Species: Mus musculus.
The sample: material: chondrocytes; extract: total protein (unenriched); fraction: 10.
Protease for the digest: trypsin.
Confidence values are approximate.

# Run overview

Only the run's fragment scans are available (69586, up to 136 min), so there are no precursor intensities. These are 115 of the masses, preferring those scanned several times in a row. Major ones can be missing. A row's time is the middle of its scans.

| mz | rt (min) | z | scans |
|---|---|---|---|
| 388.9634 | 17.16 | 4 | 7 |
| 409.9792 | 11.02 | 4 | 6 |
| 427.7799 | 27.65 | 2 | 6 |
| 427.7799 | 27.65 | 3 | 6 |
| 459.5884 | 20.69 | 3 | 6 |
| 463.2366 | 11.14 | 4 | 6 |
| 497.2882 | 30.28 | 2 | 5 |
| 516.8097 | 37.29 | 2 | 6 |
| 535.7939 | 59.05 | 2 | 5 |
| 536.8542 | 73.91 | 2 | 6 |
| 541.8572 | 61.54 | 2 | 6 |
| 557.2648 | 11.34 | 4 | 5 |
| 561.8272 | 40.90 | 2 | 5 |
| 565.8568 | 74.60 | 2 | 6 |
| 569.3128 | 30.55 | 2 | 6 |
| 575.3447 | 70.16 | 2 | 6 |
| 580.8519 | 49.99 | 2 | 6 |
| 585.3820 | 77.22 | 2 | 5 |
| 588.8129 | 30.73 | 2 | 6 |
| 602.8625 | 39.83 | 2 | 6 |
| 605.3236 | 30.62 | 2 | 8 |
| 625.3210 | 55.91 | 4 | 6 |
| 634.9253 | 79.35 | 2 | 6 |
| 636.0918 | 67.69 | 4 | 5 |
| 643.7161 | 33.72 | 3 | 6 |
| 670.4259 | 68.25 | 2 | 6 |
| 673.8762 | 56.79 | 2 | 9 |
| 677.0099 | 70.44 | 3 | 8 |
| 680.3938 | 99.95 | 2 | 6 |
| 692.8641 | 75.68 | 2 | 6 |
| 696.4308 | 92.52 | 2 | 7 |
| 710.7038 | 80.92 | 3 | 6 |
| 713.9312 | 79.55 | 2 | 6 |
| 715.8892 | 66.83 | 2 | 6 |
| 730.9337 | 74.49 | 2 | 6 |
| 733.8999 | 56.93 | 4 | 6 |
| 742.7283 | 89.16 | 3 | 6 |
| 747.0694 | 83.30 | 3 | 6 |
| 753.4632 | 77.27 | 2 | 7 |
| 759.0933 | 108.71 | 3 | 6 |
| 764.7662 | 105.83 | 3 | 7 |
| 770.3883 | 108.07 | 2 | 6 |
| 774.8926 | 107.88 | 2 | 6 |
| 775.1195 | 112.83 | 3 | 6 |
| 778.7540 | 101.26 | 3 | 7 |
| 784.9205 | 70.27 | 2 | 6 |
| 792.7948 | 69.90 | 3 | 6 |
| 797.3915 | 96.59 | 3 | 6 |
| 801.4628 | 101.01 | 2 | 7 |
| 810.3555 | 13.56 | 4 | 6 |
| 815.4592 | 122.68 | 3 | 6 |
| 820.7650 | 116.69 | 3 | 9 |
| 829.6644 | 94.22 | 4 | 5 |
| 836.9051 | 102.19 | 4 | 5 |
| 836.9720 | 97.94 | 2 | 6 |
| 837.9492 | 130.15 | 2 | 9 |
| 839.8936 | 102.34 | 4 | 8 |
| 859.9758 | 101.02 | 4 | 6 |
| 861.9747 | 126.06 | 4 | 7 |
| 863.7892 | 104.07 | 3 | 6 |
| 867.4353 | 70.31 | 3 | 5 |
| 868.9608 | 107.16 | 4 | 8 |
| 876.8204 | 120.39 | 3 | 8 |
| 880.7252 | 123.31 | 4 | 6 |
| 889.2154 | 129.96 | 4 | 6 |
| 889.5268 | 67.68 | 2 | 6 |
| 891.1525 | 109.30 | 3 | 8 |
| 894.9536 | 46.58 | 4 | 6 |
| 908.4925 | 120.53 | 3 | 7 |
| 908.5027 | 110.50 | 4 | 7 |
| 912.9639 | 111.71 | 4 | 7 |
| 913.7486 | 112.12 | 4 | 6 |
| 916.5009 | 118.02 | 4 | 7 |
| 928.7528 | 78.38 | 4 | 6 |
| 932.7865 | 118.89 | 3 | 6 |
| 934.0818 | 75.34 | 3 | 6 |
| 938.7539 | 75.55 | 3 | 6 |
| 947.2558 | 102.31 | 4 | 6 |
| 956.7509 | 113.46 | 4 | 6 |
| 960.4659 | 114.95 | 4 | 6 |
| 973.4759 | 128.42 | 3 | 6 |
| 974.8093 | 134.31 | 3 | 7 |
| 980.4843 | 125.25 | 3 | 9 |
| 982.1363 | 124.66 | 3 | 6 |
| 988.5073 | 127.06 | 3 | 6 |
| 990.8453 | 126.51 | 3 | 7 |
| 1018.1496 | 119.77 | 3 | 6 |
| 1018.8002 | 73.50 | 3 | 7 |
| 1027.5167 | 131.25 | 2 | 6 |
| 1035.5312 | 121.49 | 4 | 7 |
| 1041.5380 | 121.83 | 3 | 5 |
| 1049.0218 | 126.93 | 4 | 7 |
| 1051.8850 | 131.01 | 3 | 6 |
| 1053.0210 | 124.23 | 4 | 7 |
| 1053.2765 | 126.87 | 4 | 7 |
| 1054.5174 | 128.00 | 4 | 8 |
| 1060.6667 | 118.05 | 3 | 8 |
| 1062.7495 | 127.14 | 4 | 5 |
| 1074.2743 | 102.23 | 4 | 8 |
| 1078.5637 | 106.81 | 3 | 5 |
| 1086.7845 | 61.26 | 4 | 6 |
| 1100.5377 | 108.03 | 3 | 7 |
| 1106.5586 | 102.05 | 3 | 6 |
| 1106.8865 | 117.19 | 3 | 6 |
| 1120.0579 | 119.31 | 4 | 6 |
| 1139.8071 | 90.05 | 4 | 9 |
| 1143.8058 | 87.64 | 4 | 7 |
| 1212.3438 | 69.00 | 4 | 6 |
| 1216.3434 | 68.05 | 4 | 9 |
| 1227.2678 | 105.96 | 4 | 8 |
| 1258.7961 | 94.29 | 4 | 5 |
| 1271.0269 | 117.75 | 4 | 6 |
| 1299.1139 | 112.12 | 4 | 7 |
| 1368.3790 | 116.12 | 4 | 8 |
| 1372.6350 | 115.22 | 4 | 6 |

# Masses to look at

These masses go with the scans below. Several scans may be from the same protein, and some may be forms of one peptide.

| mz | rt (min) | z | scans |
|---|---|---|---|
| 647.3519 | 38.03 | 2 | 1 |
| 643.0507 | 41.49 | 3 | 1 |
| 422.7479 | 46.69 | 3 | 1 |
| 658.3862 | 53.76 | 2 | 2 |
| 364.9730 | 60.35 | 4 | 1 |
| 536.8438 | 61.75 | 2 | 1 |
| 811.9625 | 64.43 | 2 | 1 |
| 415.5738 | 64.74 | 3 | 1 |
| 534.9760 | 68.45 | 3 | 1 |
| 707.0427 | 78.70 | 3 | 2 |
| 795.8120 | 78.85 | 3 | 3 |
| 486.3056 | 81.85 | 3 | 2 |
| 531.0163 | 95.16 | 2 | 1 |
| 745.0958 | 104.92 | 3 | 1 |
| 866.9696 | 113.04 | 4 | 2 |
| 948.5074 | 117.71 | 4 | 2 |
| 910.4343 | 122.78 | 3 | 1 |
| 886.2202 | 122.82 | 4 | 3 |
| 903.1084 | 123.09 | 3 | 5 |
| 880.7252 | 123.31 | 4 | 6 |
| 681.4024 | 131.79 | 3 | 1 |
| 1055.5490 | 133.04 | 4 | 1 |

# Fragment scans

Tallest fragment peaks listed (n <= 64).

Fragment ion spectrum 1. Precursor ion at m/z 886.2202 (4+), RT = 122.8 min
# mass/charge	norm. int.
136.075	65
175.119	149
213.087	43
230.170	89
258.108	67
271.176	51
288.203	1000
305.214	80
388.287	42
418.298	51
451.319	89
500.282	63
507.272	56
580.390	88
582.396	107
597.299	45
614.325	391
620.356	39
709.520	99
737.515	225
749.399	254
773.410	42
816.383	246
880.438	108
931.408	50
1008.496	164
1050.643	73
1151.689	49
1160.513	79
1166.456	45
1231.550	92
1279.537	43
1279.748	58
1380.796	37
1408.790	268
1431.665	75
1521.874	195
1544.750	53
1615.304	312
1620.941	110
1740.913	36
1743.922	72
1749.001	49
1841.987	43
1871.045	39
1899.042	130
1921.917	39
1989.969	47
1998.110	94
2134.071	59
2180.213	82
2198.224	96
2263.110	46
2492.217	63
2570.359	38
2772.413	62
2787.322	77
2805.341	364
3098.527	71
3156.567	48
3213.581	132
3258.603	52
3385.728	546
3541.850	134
Proposed peptides: no confident match

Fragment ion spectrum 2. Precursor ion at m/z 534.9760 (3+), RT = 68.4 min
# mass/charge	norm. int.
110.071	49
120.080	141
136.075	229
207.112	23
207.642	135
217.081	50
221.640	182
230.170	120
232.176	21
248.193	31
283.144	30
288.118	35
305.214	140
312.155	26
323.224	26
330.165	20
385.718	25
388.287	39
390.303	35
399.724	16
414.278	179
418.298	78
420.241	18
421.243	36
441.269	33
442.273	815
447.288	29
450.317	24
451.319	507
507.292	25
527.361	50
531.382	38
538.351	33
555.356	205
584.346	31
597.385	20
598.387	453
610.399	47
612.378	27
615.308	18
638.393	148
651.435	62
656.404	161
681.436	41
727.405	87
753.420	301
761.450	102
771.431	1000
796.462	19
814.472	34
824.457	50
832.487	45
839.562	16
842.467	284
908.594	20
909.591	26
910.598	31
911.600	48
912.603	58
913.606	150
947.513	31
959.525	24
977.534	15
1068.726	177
Proposed peptides:
1. (tmtpro)-HLTDAYFK(tmtpro) | 99%
Identified fragments: 451.319 [y1] | 598.387 [y2] | 761.450 [y3] | 832.487 [y4] | 947.513 [y5] | 442.273 [b1] | 221.640 [b1^2] | 555.356 [b2] | 656.404 [b3] | 771.431 [b4] | 842.467 [b5] | 814.472 [y4-18] | 638.393 [b3-18] | 753.420 [b4-18] | 824.457 [b5-18] | 414.278 [a1] | 527.361 [a2] | 217.081 [int(TD)] | 288.118 [int(TDA)] | 312.155 [int(LTD-18)] | 330.165 [int(LTD)] | 110.071 [Imm-H] | 120.080 [Imm-F] | 136.075 [Imm-Y] | 305.214 [intact tag]

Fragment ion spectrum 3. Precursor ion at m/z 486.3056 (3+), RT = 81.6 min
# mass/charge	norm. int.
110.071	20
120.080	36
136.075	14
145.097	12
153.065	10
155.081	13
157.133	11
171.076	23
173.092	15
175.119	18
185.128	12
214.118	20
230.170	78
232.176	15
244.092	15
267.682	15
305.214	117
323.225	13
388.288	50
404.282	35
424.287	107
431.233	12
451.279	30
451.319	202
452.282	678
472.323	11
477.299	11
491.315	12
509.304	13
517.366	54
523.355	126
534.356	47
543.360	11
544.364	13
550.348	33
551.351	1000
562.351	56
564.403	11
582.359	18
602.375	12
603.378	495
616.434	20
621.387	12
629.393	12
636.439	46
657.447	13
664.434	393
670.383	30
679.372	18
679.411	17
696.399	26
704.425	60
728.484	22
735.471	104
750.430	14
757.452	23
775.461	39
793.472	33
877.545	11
Proposed peptides:
1. (tmtpro)-FVIATST(-h2o)K(tmtpro) | 85%
Identified fragments: 451.319 [y1] | 534.356 [y2] | 267.682 [y2^2] | 621.387 [y3] | 793.472 [y5] | 452.282 [b1] | 551.351 [b2] | 664.434 [b3] | 735.471 [b4] | 603.378 [y3-18] | 704.425 [y4-18] | 775.461 [y5-18] | 424.287 [a1] | 523.355 [a2] | 636.439 [a3] | 145.097 [int(AT-28)] | 153.065 [int(ST(-h2o)-18)] | 155.081 [int(AT-18)] | 157.133 [int(IA-28)] | 171.076 [int(ST(-h2o))] | 173.092 [int(AT)] | 185.128 [int(IA)] | 120.080 [Imm-F] | 305.214 [intact tag]

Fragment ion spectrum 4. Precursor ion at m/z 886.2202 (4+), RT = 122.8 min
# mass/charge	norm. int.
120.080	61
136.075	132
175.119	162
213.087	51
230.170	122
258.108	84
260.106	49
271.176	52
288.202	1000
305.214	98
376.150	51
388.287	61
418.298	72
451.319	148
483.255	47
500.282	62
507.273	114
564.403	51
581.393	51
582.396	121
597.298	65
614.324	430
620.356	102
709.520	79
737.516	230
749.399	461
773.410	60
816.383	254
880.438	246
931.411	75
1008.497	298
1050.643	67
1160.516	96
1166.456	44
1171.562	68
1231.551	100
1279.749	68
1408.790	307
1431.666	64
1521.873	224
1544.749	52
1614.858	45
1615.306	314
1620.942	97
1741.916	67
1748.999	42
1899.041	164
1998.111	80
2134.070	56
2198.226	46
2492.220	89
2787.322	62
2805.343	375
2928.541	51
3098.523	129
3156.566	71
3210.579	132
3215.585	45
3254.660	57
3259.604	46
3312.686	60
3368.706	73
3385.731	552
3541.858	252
Proposed peptides: unassigned

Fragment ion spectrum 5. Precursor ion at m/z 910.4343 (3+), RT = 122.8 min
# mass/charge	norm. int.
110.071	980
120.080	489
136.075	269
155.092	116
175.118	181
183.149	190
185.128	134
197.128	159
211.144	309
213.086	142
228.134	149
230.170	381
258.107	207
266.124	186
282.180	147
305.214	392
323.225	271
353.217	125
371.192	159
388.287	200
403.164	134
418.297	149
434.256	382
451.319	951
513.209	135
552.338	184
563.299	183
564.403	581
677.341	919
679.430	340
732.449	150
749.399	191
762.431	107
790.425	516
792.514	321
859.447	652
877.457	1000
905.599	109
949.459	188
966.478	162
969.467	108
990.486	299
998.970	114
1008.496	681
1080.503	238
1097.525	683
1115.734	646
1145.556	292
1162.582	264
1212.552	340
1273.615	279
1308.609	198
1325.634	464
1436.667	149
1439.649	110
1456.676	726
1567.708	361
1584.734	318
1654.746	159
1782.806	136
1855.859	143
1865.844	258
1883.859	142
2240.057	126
Proposed peptides: unidentified

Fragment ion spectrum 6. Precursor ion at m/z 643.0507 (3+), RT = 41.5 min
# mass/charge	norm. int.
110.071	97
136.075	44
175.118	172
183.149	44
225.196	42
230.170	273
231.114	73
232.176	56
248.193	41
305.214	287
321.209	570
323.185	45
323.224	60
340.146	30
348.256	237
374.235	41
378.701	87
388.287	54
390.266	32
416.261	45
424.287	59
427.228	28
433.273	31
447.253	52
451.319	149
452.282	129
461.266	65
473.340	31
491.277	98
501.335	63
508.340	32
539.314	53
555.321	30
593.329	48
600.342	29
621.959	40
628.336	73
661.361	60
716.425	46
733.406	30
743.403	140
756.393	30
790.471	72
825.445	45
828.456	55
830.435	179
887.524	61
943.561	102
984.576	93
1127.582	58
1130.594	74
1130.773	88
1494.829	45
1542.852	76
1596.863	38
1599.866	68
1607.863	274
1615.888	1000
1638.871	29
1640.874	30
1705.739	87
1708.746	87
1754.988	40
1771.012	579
Proposed peptides:
1. (tmtpro)-PVSQARPPPNQK(tmtpro) | 90%
Identified fragments: 451.319 [y1] | 790.471 [y4] | 887.524 [y5] | 984.576 [y6] | 501.335 [b2] | 716.425 [b4] | 943.561 [b6] | 473.340 [a2] | 305.214 [intact tag]

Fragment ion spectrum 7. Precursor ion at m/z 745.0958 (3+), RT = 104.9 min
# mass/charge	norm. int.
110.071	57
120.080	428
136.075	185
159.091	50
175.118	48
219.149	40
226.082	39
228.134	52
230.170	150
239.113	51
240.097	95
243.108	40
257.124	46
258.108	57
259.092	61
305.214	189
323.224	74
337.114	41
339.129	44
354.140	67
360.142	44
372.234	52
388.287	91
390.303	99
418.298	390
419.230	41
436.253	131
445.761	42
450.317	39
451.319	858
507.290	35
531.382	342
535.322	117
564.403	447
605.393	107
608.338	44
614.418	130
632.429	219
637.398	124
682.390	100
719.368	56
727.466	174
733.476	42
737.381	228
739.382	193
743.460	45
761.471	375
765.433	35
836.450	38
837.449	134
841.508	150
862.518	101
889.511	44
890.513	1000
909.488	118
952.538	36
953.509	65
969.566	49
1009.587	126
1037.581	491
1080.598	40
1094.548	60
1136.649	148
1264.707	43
Proposed peptides:
1. (tmtpro)-IITEEFVQQNYLK(tmtpro) | 99%
Identified fragments: 451.319 [y1] | 564.403 [y2] | 727.466 [y3] | 841.508 [y4] | 969.566 [y5] | 418.298 [b1] | 531.382 [b2] | 632.429 [b3] | 761.471 [b4] | 890.513 [b5] | 1037.581 [b6] | 1136.649 [b7] | 1264.707 [b8] | 952.538 [y5-17] | 1080.598 [y6-17] | 614.418 [b3-18] | 743.460 [b4-18] | 390.303 [a1] | 733.476 [a4] | 862.518 [a5] | 1009.587 [a6] | 228.134 [int(VQ)] | 243.108 [int(QN)] | 257.124 [int(QQ)] | 259.092 [int(EE)] | 360.142 [int(TEE)] | 120.080 [Imm-F] | 136.075 [Imm-Y] | 305.214 [intact tag]

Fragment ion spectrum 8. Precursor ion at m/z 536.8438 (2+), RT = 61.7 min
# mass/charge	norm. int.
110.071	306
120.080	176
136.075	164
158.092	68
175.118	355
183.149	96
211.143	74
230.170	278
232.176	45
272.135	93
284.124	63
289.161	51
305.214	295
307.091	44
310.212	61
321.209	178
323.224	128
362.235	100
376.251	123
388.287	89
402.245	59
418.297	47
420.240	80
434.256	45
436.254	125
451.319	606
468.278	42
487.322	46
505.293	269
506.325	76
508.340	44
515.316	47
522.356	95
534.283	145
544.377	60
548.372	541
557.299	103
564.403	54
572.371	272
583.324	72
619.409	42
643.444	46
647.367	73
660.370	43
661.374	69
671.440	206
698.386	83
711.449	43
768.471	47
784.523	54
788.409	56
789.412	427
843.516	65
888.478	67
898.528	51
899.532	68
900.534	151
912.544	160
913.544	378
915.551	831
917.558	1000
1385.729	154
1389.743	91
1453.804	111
Proposed peptides:
1. (tmtpro)-GPLVINR | 90%
Identified fragments: 175.118 [y1] | 289.161 [y2] | 402.245 [y3] | 711.449 [y6] | 362.235 [b1] | 572.371 [b3] | 671.440 [b4] | 784.523 [b5] | 158.092 [y1-17] | 272.135 [y2-17] | 544.377 [a3] | 643.444 [a4] | 305.214 [intact tag]

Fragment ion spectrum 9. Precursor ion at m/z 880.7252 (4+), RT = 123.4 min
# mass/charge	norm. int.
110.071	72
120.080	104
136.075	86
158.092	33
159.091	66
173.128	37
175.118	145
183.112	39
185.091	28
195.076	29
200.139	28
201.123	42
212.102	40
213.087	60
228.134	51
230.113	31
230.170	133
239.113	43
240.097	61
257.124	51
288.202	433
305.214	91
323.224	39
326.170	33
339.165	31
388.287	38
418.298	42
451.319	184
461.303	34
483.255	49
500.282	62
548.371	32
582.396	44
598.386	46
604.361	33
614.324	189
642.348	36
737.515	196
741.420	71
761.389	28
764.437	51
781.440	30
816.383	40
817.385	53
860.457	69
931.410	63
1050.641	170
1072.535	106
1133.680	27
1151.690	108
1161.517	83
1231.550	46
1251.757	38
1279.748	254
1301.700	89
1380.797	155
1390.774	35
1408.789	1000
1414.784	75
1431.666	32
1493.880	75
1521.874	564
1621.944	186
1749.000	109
Proposed peptides:
1. (tmtpro)-K(tmtpro)PSETQELVQQVLSLATQDSDNPDLR | 99%
Identified fragments: 175.118 [y1] | 288.202 [y2] | 500.282 [y4] | 614.324 [y5] | 816.383 [y7] | 931.410 [y8] | 1231.550 [y11] | 1431.666 [y13] | 737.515 [b1] | 461.303 [b3^2] | 1050.641 [b4] | 1151.690 [b5] | 1279.748 [b6] | 1408.789 [b7] | 1521.874 [b8] | 1749.000 [b10] | 158.092 [y1-17] | 483.255 [y4-17] | 1133.680 [b5-18] | 1390.774 [b7-18] | 1251.757 [a6] | 1380.797 [a7] | 1493.880 [a8] | 173.128 [int(LS-28)] | 183.112 [int(LS-18)] | 185.091 [int(PS)] | 200.139 [int(VQ-28)] | 201.123 [int(LS)] | 212.102 [int(NP)] | 213.087 [int(PD)] | 228.134 [int(VQ)] | 230.113 [int(TQ)] | 257.124 [int(QQ)] | 326.170 [int(PDL)] | 305.214 [intact tag]

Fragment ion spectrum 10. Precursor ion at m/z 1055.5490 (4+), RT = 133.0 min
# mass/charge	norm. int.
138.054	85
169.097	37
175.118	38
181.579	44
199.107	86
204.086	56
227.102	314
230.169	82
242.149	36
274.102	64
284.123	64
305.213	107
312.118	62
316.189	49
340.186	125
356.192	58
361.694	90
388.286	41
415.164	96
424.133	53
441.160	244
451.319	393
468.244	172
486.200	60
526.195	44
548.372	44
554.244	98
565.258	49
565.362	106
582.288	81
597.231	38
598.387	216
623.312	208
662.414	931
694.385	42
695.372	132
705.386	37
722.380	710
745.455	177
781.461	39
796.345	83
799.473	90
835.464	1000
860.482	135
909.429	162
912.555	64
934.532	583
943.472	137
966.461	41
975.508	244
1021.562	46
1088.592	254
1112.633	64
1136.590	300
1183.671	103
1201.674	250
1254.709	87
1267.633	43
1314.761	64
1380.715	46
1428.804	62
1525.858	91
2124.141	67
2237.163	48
Proposed peptides:
1. (tmtpro)-SAC(cam)VLVSDMLGSATGDVQPAMDAIASLAAAELHPGGK(tmtpro) | 99%
Identified fragments: 451.319 [y1] | 565.362 [y3] | 662.414 [y4] | 799.473 [y5] | 912.555 [y6] | 1112.633 [y8] | 1183.671 [y9] | 1254.709 [y10] | 1525.858 [y13] | 2124.141 [y19] | 623.312 [b3] | 722.380 [b4] | 835.464 [b5] | 934.532 [b6] | 1021.562 [b7] | 1136.590 [b8] | 1267.633 [b9] | 1380.715 [b10] | 694.385 [a4] | 169.097 [int(PA)] | 274.102 [int(TGD)] | 415.164 [int(PAMD)] | 486.200 [int(PAMDA)] | 305.213 [intact tag]

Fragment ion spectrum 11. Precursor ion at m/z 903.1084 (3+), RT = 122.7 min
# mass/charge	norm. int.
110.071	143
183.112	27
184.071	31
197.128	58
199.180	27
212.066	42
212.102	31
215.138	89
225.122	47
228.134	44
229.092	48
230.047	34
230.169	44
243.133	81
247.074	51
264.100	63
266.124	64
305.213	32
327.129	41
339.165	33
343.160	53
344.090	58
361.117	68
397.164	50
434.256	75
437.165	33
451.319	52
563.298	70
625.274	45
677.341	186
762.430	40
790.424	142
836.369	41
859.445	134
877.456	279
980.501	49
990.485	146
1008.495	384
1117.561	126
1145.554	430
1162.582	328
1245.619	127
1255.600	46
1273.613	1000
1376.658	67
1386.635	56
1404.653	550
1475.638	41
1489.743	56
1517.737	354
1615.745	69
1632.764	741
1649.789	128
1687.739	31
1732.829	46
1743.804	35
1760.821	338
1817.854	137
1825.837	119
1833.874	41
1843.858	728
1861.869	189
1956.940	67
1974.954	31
Proposed peptides:
1. (tmtpro)-EENLSMHQMLDQTLLELNNM | 99%
Identified fragments: 264.100 [y2] | 434.256 [b1] | 563.298 [b2] | 677.341 [b3] | 790.424 [b4] | 877.456 [b5] | 1008.495 [b6] | 1145.554 [b7] | 1273.613 [b8] | 1404.653 [b9] | 1517.737 [b10] | 1632.764 [b11] | 1760.821 [b12] | 1861.869 [b13] | 1974.954 [b14] | 247.074 [y2-17] | 361.117 [y3-17] | 859.445 [b5-18] | 990.485 [b6-18] | 1255.600 [b8-18] | 1386.635 [b9-18] | 1615.745 [b11-17] | 1743.804 [b12-17] | 1843.858 [b13-18] | 1956.940 [b14-18] | 762.430 [a4] | 980.501 [a6] | 1117.561 [a7] | 1245.619 [a8] | 1376.658 [a9] | 1489.743 [a10] | 1732.829 [a12] | 1833.874 [a13] | 197.128 [int(TL-18)] | 215.138 [int(TL)] | 225.122 [int(LE-18)] | 228.134 [int(NL)] | 229.092 [int(NN)] | 243.133 [int(LE)] | 266.124 [int(HQ)] | 397.164 [int(MHQ)] | 110.071 [Imm-H] | 305.213 [intact tag]

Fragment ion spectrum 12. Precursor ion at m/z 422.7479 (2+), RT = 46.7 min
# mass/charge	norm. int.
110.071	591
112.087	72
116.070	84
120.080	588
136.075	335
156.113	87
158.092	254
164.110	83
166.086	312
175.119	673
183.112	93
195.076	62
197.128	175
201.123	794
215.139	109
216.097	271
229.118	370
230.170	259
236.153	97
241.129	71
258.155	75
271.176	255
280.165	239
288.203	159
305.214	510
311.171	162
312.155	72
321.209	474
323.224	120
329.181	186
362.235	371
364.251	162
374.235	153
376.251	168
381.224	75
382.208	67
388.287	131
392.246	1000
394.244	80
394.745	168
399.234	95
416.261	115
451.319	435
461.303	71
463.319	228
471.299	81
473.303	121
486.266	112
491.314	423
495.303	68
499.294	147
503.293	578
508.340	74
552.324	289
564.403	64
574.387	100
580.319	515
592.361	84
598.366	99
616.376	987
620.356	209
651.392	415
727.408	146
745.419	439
Proposed peptides:
1. (ac)-SVASAVLR | 30%
Identified fragments: 175.119 [y1] | 288.203 [y2] | 616.376 [y6] | 229.118 [b2] | 158.092 [y1-17] | 271.176 [y2-17] | 598.366 [y6-18] | 201.123 [a2] | 329.181 [int(VASA)] | 112.087 [Imm-R-17]

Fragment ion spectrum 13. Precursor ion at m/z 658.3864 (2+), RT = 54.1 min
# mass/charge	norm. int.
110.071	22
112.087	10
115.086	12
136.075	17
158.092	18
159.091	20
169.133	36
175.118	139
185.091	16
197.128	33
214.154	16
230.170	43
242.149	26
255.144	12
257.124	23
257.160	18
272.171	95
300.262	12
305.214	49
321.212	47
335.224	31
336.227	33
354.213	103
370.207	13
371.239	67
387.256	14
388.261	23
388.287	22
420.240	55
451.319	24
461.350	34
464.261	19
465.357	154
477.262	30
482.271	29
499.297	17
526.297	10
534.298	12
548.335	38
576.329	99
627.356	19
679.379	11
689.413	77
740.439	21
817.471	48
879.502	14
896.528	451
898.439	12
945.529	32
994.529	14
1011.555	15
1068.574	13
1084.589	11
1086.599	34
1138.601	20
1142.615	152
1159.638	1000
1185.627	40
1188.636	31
Proposed peptides:
1. (tmtpro)-DGVLQQPVR | 99%
Identified fragments: 175.118 [y1] | 371.239 [y3] | 499.297 [y4] | 627.356 [y5] | 740.439 [y6] | 896.528 [y8] | 420.240 [b1] | 477.262 [b2] | 576.329 [b3] | 689.413 [b4] | 817.471 [b5] | 945.529 [b6] | 158.092 [y1-17] | 257.160 [y2-17] | 354.213 [y3-17] | 482.271 [y4-17] | 879.502 [y8-17] | 548.335 [a3] | 370.207 [int(LQQ)] | 112.087 [Imm-R-17] | 305.214 [intact tag]

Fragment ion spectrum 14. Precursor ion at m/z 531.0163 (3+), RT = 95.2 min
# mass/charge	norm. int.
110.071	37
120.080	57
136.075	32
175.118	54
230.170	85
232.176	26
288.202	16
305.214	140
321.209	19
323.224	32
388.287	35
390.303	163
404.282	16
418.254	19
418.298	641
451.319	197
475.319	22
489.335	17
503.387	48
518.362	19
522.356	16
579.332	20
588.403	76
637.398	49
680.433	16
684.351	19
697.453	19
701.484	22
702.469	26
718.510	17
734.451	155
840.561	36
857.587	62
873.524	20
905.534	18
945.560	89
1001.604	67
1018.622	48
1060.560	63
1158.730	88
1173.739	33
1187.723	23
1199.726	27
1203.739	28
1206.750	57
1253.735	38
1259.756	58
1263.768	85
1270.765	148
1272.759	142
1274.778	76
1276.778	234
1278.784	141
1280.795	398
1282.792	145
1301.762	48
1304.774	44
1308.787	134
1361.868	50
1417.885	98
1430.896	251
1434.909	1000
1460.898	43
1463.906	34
Proposed peptides:
1. (tmtpro)-ILGLRPWK(tmtpro) | 99%
Identified fragments: 451.319 [y1] | 637.398 [y2] | 734.451 [y3] | 1173.739 [y7] | 418.298 [b1] | 588.403 [b3] | 701.484 [b4] | 857.587 [b5] | 873.524 [y4-17] | 840.561 [b5-17] | 390.303 [a1] | 503.387 [a2] | 305.214 [intact tag]

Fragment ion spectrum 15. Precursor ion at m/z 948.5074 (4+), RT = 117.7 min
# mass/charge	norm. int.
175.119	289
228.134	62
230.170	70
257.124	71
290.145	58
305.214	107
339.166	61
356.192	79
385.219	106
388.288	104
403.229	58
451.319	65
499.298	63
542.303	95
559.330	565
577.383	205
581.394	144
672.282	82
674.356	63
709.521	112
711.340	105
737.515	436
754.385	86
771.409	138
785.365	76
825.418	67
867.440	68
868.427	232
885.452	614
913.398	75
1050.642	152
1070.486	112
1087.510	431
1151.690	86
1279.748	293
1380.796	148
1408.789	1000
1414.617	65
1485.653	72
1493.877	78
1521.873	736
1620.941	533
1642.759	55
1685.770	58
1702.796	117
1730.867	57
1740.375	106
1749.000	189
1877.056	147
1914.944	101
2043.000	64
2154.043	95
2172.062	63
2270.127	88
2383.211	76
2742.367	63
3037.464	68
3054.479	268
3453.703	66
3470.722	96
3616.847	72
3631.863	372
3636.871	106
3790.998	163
Compared with scan 9, the neutral mass is about 271.13 Da heavier. Recurring here: that scan's b1, b4, b5, b6, b7, b8, b10 and y1. Shifted by that mass: scan 9's y2 to 559.330 (y4 here), y4 to 771.409 (y6 here), y5 to 885.452 (y7 here), y7 to 1087.510 (y9 here), y13 to 1702.796 (y15 here).
Proposed peptides:
1. (tmtpro)-K(tmtpro)PSETQELVQQVLSLATQDSDNPDLRDR | 99%
Identified fragments: 175.119 [y1] | 290.145 [y2] | 559.330 [y4] | 674.356 [y5] | 771.409 [y6] | 885.452 [y7] | 1087.510 [y9] | 1702.796 [y15] | 1914.944 [y17] | 2043.000 [y18] | 2270.127 [y20] | 2383.211 [y21] | 3054.479 [y27] | 737.515 [b1] | 1050.642 [b4] | 1151.690 [b5] | 1279.748 [b6] | 1408.789 [b7] | 1521.873 [b8] | 1620.941 [b9] | 1749.000 [b10] | 1877.056 [b11] | 542.303 [y4-17] | 754.385 [y6-17] | 867.440 [y7-18] | 868.427 [y7-17] | 1070.486 [y9-17] | 1414.617 [y12-17] | 1485.653 [y13-17] | 1685.770 [y15-17] | 2154.043 [y19-17] | 3037.464 [y27-17] | 709.521 [a1] | 1380.796 [a7] | 1493.877 [a8] | 3790.998 [prec] | 228.134 [int(VQ)] | 257.124 [int(QQ)] | 356.192 [int(VQQ)] | 385.219 [int(DLR)] | 672.282 [int(PSETQE)] | 305.214 [intact tag]

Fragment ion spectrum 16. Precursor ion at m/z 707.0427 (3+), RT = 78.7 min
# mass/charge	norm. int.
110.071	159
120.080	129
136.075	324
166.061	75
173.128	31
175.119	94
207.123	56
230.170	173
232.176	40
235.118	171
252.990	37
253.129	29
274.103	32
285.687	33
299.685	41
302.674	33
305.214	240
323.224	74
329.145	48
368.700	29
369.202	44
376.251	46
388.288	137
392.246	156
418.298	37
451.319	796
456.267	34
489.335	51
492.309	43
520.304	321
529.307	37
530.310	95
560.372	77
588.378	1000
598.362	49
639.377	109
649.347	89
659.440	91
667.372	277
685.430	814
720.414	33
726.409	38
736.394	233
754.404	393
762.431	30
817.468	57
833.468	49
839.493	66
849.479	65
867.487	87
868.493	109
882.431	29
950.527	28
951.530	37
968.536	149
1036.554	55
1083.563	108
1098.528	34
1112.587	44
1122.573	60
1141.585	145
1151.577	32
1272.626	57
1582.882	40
Proposed peptides:
1. (tmtpro)-SQFSLTN(deam)GMYPHK(tmtpro) | 99%
Identified fragments: 451.319 [y1] | 588.378 [y2] | 685.430 [y3] | 1036.554 [y6] | 1151.577 [y7] | 392.246 [b1] | 520.304 [b2] | 667.372 [b3] | 754.404 [b4] | 867.487 [b5] | 968.536 [b6] | 1083.563 [b7] | 736.394 [b4-18] | 849.479 [b5-18] | 950.527 [b6-18] | 1122.573 [b8-18] | 492.309 [a2] | 639.377 [a3] | 726.409 [a4] | 839.493 [a5] | 207.123 [int(PH-28)] | 235.118 [int(PH)] | 274.103 [int(TN(deam)G)] | 110.071 [Imm-H] | 120.080 [Imm-F] | 136.075 [Imm-Y] | 305.214 [intact tag]

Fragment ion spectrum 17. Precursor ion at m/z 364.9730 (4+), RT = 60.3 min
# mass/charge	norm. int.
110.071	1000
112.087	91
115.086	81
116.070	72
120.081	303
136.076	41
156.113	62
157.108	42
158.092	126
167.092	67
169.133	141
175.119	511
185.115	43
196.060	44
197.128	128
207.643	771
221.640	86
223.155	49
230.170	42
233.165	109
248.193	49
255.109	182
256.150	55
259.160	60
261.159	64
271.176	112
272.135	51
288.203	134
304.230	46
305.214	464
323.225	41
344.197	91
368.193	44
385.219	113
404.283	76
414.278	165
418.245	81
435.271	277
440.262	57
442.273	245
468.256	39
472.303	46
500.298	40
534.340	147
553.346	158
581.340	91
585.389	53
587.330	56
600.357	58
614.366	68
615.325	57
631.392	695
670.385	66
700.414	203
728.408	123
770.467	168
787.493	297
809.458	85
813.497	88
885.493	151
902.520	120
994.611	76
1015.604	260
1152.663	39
Proposed peptides:
1. (tmtpro)-HLDRPVFLR | 99%
Identified fragments: 175.119 [y1] | 288.203 [y2] | 435.271 [y3] | 534.340 [y4] | 631.392 [y5] | 787.493 [y6] | 902.520 [y7] | 1015.604 [y8] | 442.273 [b1] | 221.640 [b1^2] | 670.385 [b3] | 157.108 [y1-18] | 158.092 [y1-17] | 271.176 [y2-17] | 418.245 [y3-17] | 259.160 [y4-17^2] | 614.366 [y5-17] | 770.467 [y6-17] | 885.493 [y7-17] | 809.458 [b4-17] | 414.278 [a1] | 169.133 [int(PV-28)] | 197.128 [int(PV)] | 233.165 [int(FL-28)] | 261.159 [int(FL)] | 272.135 [int(DR)] | 344.197 [int(PVF)] | 385.219 [int(LDR)] | 468.256 [int(DRPV)] | 500.298 [int(RPVF)] | 110.071 [Imm-H] | 112.087 [Imm-R-17] | 120.081 [Imm-F] | 305.214 [intact tag]

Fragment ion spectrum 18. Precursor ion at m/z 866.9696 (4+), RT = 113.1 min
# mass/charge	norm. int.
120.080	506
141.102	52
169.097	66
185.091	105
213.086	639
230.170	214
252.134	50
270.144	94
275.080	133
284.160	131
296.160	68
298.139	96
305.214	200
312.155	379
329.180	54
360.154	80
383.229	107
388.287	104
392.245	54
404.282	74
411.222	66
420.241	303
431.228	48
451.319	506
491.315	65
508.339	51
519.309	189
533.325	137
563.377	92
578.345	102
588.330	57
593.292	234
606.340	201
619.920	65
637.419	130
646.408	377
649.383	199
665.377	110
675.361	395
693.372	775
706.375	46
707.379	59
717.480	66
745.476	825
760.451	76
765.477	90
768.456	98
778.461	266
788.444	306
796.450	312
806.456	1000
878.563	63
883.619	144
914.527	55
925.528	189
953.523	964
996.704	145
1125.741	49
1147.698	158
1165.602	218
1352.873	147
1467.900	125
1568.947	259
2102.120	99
Proposed peptides:
1. (tmtpro)-DVSSLFPDVVNC(cam)MQTDNLELK(tmtpro)K(tmtpro) | 99%
Identified fragments: 451.319 [y1] | 883.619 [y2] | 996.704 [y3] | 1125.741 [y4] | 563.377 [y4^2] | 619.920 [y5^2] | 1352.873 [y6] | 1467.900 [y7] | 1568.947 [y8] | 914.527 [y10^2] | 2102.120 [y12] | 420.241 [b1] | 519.309 [b2] | 606.340 [b3] | 693.372 [b4] | 806.456 [b5] | 953.523 [b6] | 1165.602 [b8] | 588.330 [b3-18] | 675.361 [b4-18] | 788.444 [b5-18] | 392.245 [a1] | 491.315 [a2] | 578.345 [a3] | 665.377 [a4] | 778.461 [a5] | 925.528 [a6] | 185.091 [int(PD-28)] | 213.086 [int(PD)] | 275.080 [int(NC(cam))] | 312.155 [int(PDV)] | 360.154 [int(FPD)] | 411.222 [int(PDVV)] | 120.080 [Imm-F] | 305.214 [intact tag]
Probably mixed in: (tmtpro)-VELVPPTPAEIPTAIQSVK(tmtpro) [z=3] - 533.325 [b2] | 637.419 [y3] | 646.408 [b3] | 745.476 [b4] | 765.477 [y4] | 878.563 [y5] | 1147.698 [y8]

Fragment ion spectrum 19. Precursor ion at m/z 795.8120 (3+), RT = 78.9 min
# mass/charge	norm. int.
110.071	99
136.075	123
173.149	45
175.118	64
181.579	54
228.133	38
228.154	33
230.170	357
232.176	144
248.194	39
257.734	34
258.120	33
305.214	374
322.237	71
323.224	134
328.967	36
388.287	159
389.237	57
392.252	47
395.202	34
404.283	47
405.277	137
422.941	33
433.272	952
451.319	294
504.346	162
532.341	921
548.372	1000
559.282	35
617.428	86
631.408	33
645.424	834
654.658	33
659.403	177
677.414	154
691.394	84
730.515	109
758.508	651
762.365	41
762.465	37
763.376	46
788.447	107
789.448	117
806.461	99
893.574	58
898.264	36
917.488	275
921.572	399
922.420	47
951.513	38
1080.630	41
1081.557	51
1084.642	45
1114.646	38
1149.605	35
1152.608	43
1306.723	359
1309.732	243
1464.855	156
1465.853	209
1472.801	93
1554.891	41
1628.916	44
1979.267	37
Proposed peptides: none found

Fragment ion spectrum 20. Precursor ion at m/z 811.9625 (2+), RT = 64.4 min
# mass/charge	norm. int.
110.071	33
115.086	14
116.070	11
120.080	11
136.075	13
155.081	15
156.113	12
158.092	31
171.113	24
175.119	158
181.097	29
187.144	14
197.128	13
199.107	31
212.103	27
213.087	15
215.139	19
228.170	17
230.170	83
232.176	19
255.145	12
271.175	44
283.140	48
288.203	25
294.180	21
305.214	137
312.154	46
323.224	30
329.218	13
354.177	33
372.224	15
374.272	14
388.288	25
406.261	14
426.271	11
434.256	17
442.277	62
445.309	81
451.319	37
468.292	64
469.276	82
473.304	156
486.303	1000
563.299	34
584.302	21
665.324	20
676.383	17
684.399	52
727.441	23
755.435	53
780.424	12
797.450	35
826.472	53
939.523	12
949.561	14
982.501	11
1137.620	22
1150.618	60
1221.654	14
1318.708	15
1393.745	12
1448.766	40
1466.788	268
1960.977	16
Proposed peptides:
1. (tmtpro)-PAPNAAPVDPTLR | 99%
Identified fragments: 175.119 [y1] | 288.203 [y2] | 486.303 [y4] | 797.450 [y7] | 939.523 [y9] | 1150.618 [y11] | 1221.654 [y12] | 473.304 [b2] | 684.399 [b4] | 755.435 [b5] | 826.472 [b6] | 1137.620 [b9] | 158.092 [y1-17] | 271.175 [y2-17] | 372.224 [y3-17] | 468.292 [y4-18] | 469.276 [y4-17] | 584.302 [y5-17] | 780.424 [y7-17] | 374.272 [a1] | 445.309 [a2] | 727.441 [a5] | 171.113 [int(PT-28)] | 181.097 [int(PT-18)] | 187.144 [int(TL-28)] | 197.128 [int(PV)] | 199.107 [int(PT)] | 212.103 [int(PN)] | 213.087 [int(DP)] | 215.139 [int(TL)] | 283.140 [int(APN)] | 312.154 [int(PVD)] | 354.177 [int(APNA)] | 305.214 [intact tag]

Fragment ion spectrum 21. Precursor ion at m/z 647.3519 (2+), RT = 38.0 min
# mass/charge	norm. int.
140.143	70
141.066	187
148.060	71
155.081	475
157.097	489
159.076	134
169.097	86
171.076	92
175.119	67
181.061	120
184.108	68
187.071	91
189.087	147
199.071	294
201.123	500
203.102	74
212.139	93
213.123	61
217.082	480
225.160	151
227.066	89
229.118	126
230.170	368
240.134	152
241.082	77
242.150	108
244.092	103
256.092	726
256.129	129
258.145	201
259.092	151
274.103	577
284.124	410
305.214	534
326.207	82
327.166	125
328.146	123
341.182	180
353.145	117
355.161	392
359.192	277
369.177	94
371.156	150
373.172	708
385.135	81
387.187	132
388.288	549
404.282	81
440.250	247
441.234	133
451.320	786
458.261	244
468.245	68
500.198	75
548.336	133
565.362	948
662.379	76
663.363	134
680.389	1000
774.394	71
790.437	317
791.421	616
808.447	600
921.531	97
Proposed peptides:
1. VGTDIQDNK(tmtpro) | 99%
Identified fragments: 451.320 [y1] | 565.362 [y2] | 680.389 [y3] | 808.447 [y4] | 921.531 [y5] | 157.097 [b2] | 258.145 [b3] | 373.172 [b4] | 548.336 [y2-17] | 662.379 [y3-18] | 663.363 [y3-17] | 790.437 [y4-18] | 791.421 [y4-17] | 240.134 [b3-18] | 355.161 [b4-18] | 468.245 [b5-18] | 141.066 [int(GT-18)] | 159.076 [int(GT)] | 189.087 [int(TD-28)] | 199.071 [int(TD-18)] | 201.123 [int(DI-28)] | 217.082 [int(TD)] | 229.118 [int(DI)] | 242.150 [int(IQ)] | 244.092 [int(QD)] | 256.092 [int(GTD-18)] | 274.103 [int(GTD)] | 387.187 [int(GTDI)] | 305.214 [intact tag]

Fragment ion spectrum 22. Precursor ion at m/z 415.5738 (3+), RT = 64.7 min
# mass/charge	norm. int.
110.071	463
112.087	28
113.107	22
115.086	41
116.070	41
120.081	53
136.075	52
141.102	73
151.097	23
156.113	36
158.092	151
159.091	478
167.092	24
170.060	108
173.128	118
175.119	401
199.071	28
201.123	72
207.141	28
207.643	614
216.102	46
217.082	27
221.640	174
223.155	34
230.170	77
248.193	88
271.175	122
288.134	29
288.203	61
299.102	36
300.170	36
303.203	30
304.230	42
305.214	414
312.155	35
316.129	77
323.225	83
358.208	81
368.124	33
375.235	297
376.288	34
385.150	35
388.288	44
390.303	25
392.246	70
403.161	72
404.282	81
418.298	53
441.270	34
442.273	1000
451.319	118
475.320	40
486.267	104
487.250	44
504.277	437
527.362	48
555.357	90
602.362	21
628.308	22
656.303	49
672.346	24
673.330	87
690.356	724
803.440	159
Proposed peptides:
1. (tmtpro)-HIWESLR | 99%
Identified fragments: 175.119 [y1] | 288.203 [y2] | 375.235 [y3] | 504.277 [y4] | 690.356 [y5] | 803.440 [y6] | 442.273 [b1] | 221.640 [b1^2] | 555.357 [b2] | 158.092 [y1-17] | 271.175 [y2-17] | 358.208 [y3-17] | 486.267 [y4-18] | 487.250 [y4-17] | 672.346 [y5-18] | 673.330 [y5-17] | 527.362 [a2] | 173.128 [int(SL-28)] | 199.071 [int(ES-18)] | 201.123 [int(SL)] | 217.082 [int(ES)] | 288.134 [int(WE-28)] | 300.170 [int(IW)] | 316.129 [int(WE)] | 385.150 [int(WES-18)] | 403.161 [int(WES)] | 110.071 [Imm-H] | 112.087 [Imm-R-17] | 159.091 [Imm-W] | 305.214 [intact tag]

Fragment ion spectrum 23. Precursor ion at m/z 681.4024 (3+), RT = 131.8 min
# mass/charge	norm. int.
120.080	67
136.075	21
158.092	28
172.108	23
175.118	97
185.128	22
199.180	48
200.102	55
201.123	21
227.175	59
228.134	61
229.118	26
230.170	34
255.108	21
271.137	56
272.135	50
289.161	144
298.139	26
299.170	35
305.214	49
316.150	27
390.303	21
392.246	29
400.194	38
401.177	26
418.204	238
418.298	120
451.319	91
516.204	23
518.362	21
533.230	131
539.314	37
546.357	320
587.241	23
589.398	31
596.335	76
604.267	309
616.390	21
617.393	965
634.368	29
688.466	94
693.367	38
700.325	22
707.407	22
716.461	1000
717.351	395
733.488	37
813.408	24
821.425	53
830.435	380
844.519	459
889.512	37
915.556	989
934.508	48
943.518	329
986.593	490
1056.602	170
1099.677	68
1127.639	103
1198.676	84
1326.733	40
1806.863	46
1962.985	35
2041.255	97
Proposed peptides:
1. (tmtpro)-LQAVQAAILLLADENR | 99%
Identified fragments: 175.118 [y1] | 289.161 [y2] | 418.204 [y3] | 533.230 [y4] | 604.267 [y5] | 717.351 [y6] | 830.435 [y7] | 943.518 [y8] | 1056.602 [y9] | 1127.639 [y10] | 1198.676 [y11] | 1326.733 [y12] | 418.298 [b1] | 546.357 [b2] | 617.393 [b3] | 716.461 [b4] | 844.519 [b5] | 915.556 [b6] | 986.593 [b7] | 1099.677 [b8] | 158.092 [y1-17] | 272.135 [y2-17] | 400.194 [y3-18] | 401.177 [y3-17] | 516.204 [y4-17] | 587.241 [y5-17] | 700.325 [y6-17] | 813.408 [y7-17] | 390.303 [a1] | 518.362 [a2] | 589.398 [a3] | 688.466 [a4] | 172.108 [int(QA-28)] | 185.128 [int(AI)] | 199.180 [int(IL-28)] | 200.102 [int(QA)] | 227.175 [int(IL)] | 228.134 [int(VQ)] | 271.137 [int(QAA)] | 299.170 [int(QAV)] | 305.214 [intact tag]

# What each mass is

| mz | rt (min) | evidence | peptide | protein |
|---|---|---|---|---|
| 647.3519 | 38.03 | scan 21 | VGTDIQDNK(tmtpro) | Fdps |
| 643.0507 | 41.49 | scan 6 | (tmtpro)-PVSQARPPPNQK(tmtpro) | Cdc73 |
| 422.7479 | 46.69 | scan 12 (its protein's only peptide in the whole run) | (ac)-SVASAVLR (only a guess) | Rmi1, if the peptide is right (rests on one peptide) |
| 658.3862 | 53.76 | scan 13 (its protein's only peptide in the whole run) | (tmtpro)-DGVLQQPVR | Elp2 (rests on one peptide) |
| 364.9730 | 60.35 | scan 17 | (tmtpro)-HLDRPVFLR | Cdc73 |
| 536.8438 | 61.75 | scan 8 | (tmtpro)-GPLVINR | Rpl6 (or a close relative) |
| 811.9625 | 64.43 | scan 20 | (tmtpro)-PAPNAAPVDPTLR | Cdc73 |
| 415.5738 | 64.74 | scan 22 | (tmtpro)-HIWESLR | Pum3 |
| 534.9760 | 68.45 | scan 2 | (tmtpro)-HLTDAYFK(tmtpro) | Rpl6 |
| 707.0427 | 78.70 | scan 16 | (tmtpro)-SQFSLTN(deam)GMYPHK(tmtpro) | Rpl6 |
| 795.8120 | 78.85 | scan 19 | no label | - |
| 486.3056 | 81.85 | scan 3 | (tmtpro)-FVIATST(-h2o)K(tmtpro) | Rpl6 |
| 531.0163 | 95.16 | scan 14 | (tmtpro)-ILGLRPWK(tmtpro) | Ndn |
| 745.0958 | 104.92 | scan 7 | (tmtpro)-IITEEFVQQNYLK(tmtpro) | Ndn |
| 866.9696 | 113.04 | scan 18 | (tmtpro)-DVSSLFPDVVNC(cam)MQTDNLELK(tmtpro)K(tmtpro) | Ap2b1 |
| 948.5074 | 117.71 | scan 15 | (tmtpro)-K(tmtpro)PSETQELVQQVLSLATQDSDNPDLRDR | Ap2b1 |
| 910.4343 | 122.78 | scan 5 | no label | - |
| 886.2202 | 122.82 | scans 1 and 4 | no label | - |
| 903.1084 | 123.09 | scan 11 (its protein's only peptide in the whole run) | (tmtpro)-EENLSMHQMLDQTLLELNNM | Tpm1 (or a close relative) (rests on one peptide) |
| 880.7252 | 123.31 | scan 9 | (tmtpro)-K(tmtpro)PSETQELVQQVLSLATQDSDNPDLR | Ap2b1 |
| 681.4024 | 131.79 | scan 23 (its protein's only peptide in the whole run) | (tmtpro)-LQAVQAAILLLADENR | Stard13 (rests on one peptide) |
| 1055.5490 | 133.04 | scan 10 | (tmtpro)-SAC(cam)VLVSDMLGSATGDVQPAMDAIASLAAAELHPGGK(tmtpro) | Pum3 |

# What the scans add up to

- Scans 2, 3, 8 and 16: 4 peptides of Large ribosomal subunit protein eL6 (Rpl6, P47911). These scans cover residues 185-191, 201-208, 219-226 and 281-293 of its 296 residues. 1 of the peptides could also come from a close relative.
- Scans 6, 17 and 20: 3 peptides of Parafibromin (Cdc73, Q8JZM7). These scans cover residues 269-281, 343-354 and 505-513 of its 531 residues.
- Scans 7 and 14: 2 peptides of Necdin (Ndn, P25233). These scans cover residues 220-227 and 238-250 of its 325 residues.
- Scans 9, 15 and 18: 3 peptides of AP-2 complex subunit beta (Ap2b1, Q9DBG3). These scans cover residues 46-67 and 495-522 of its 937 residues.
- Scans 10 and 22: 2 peptides of Pumilio homolog 3 (Pum3, Q8BKS9). These scans cover residues 139-145 and 505-541 of its 647 residues.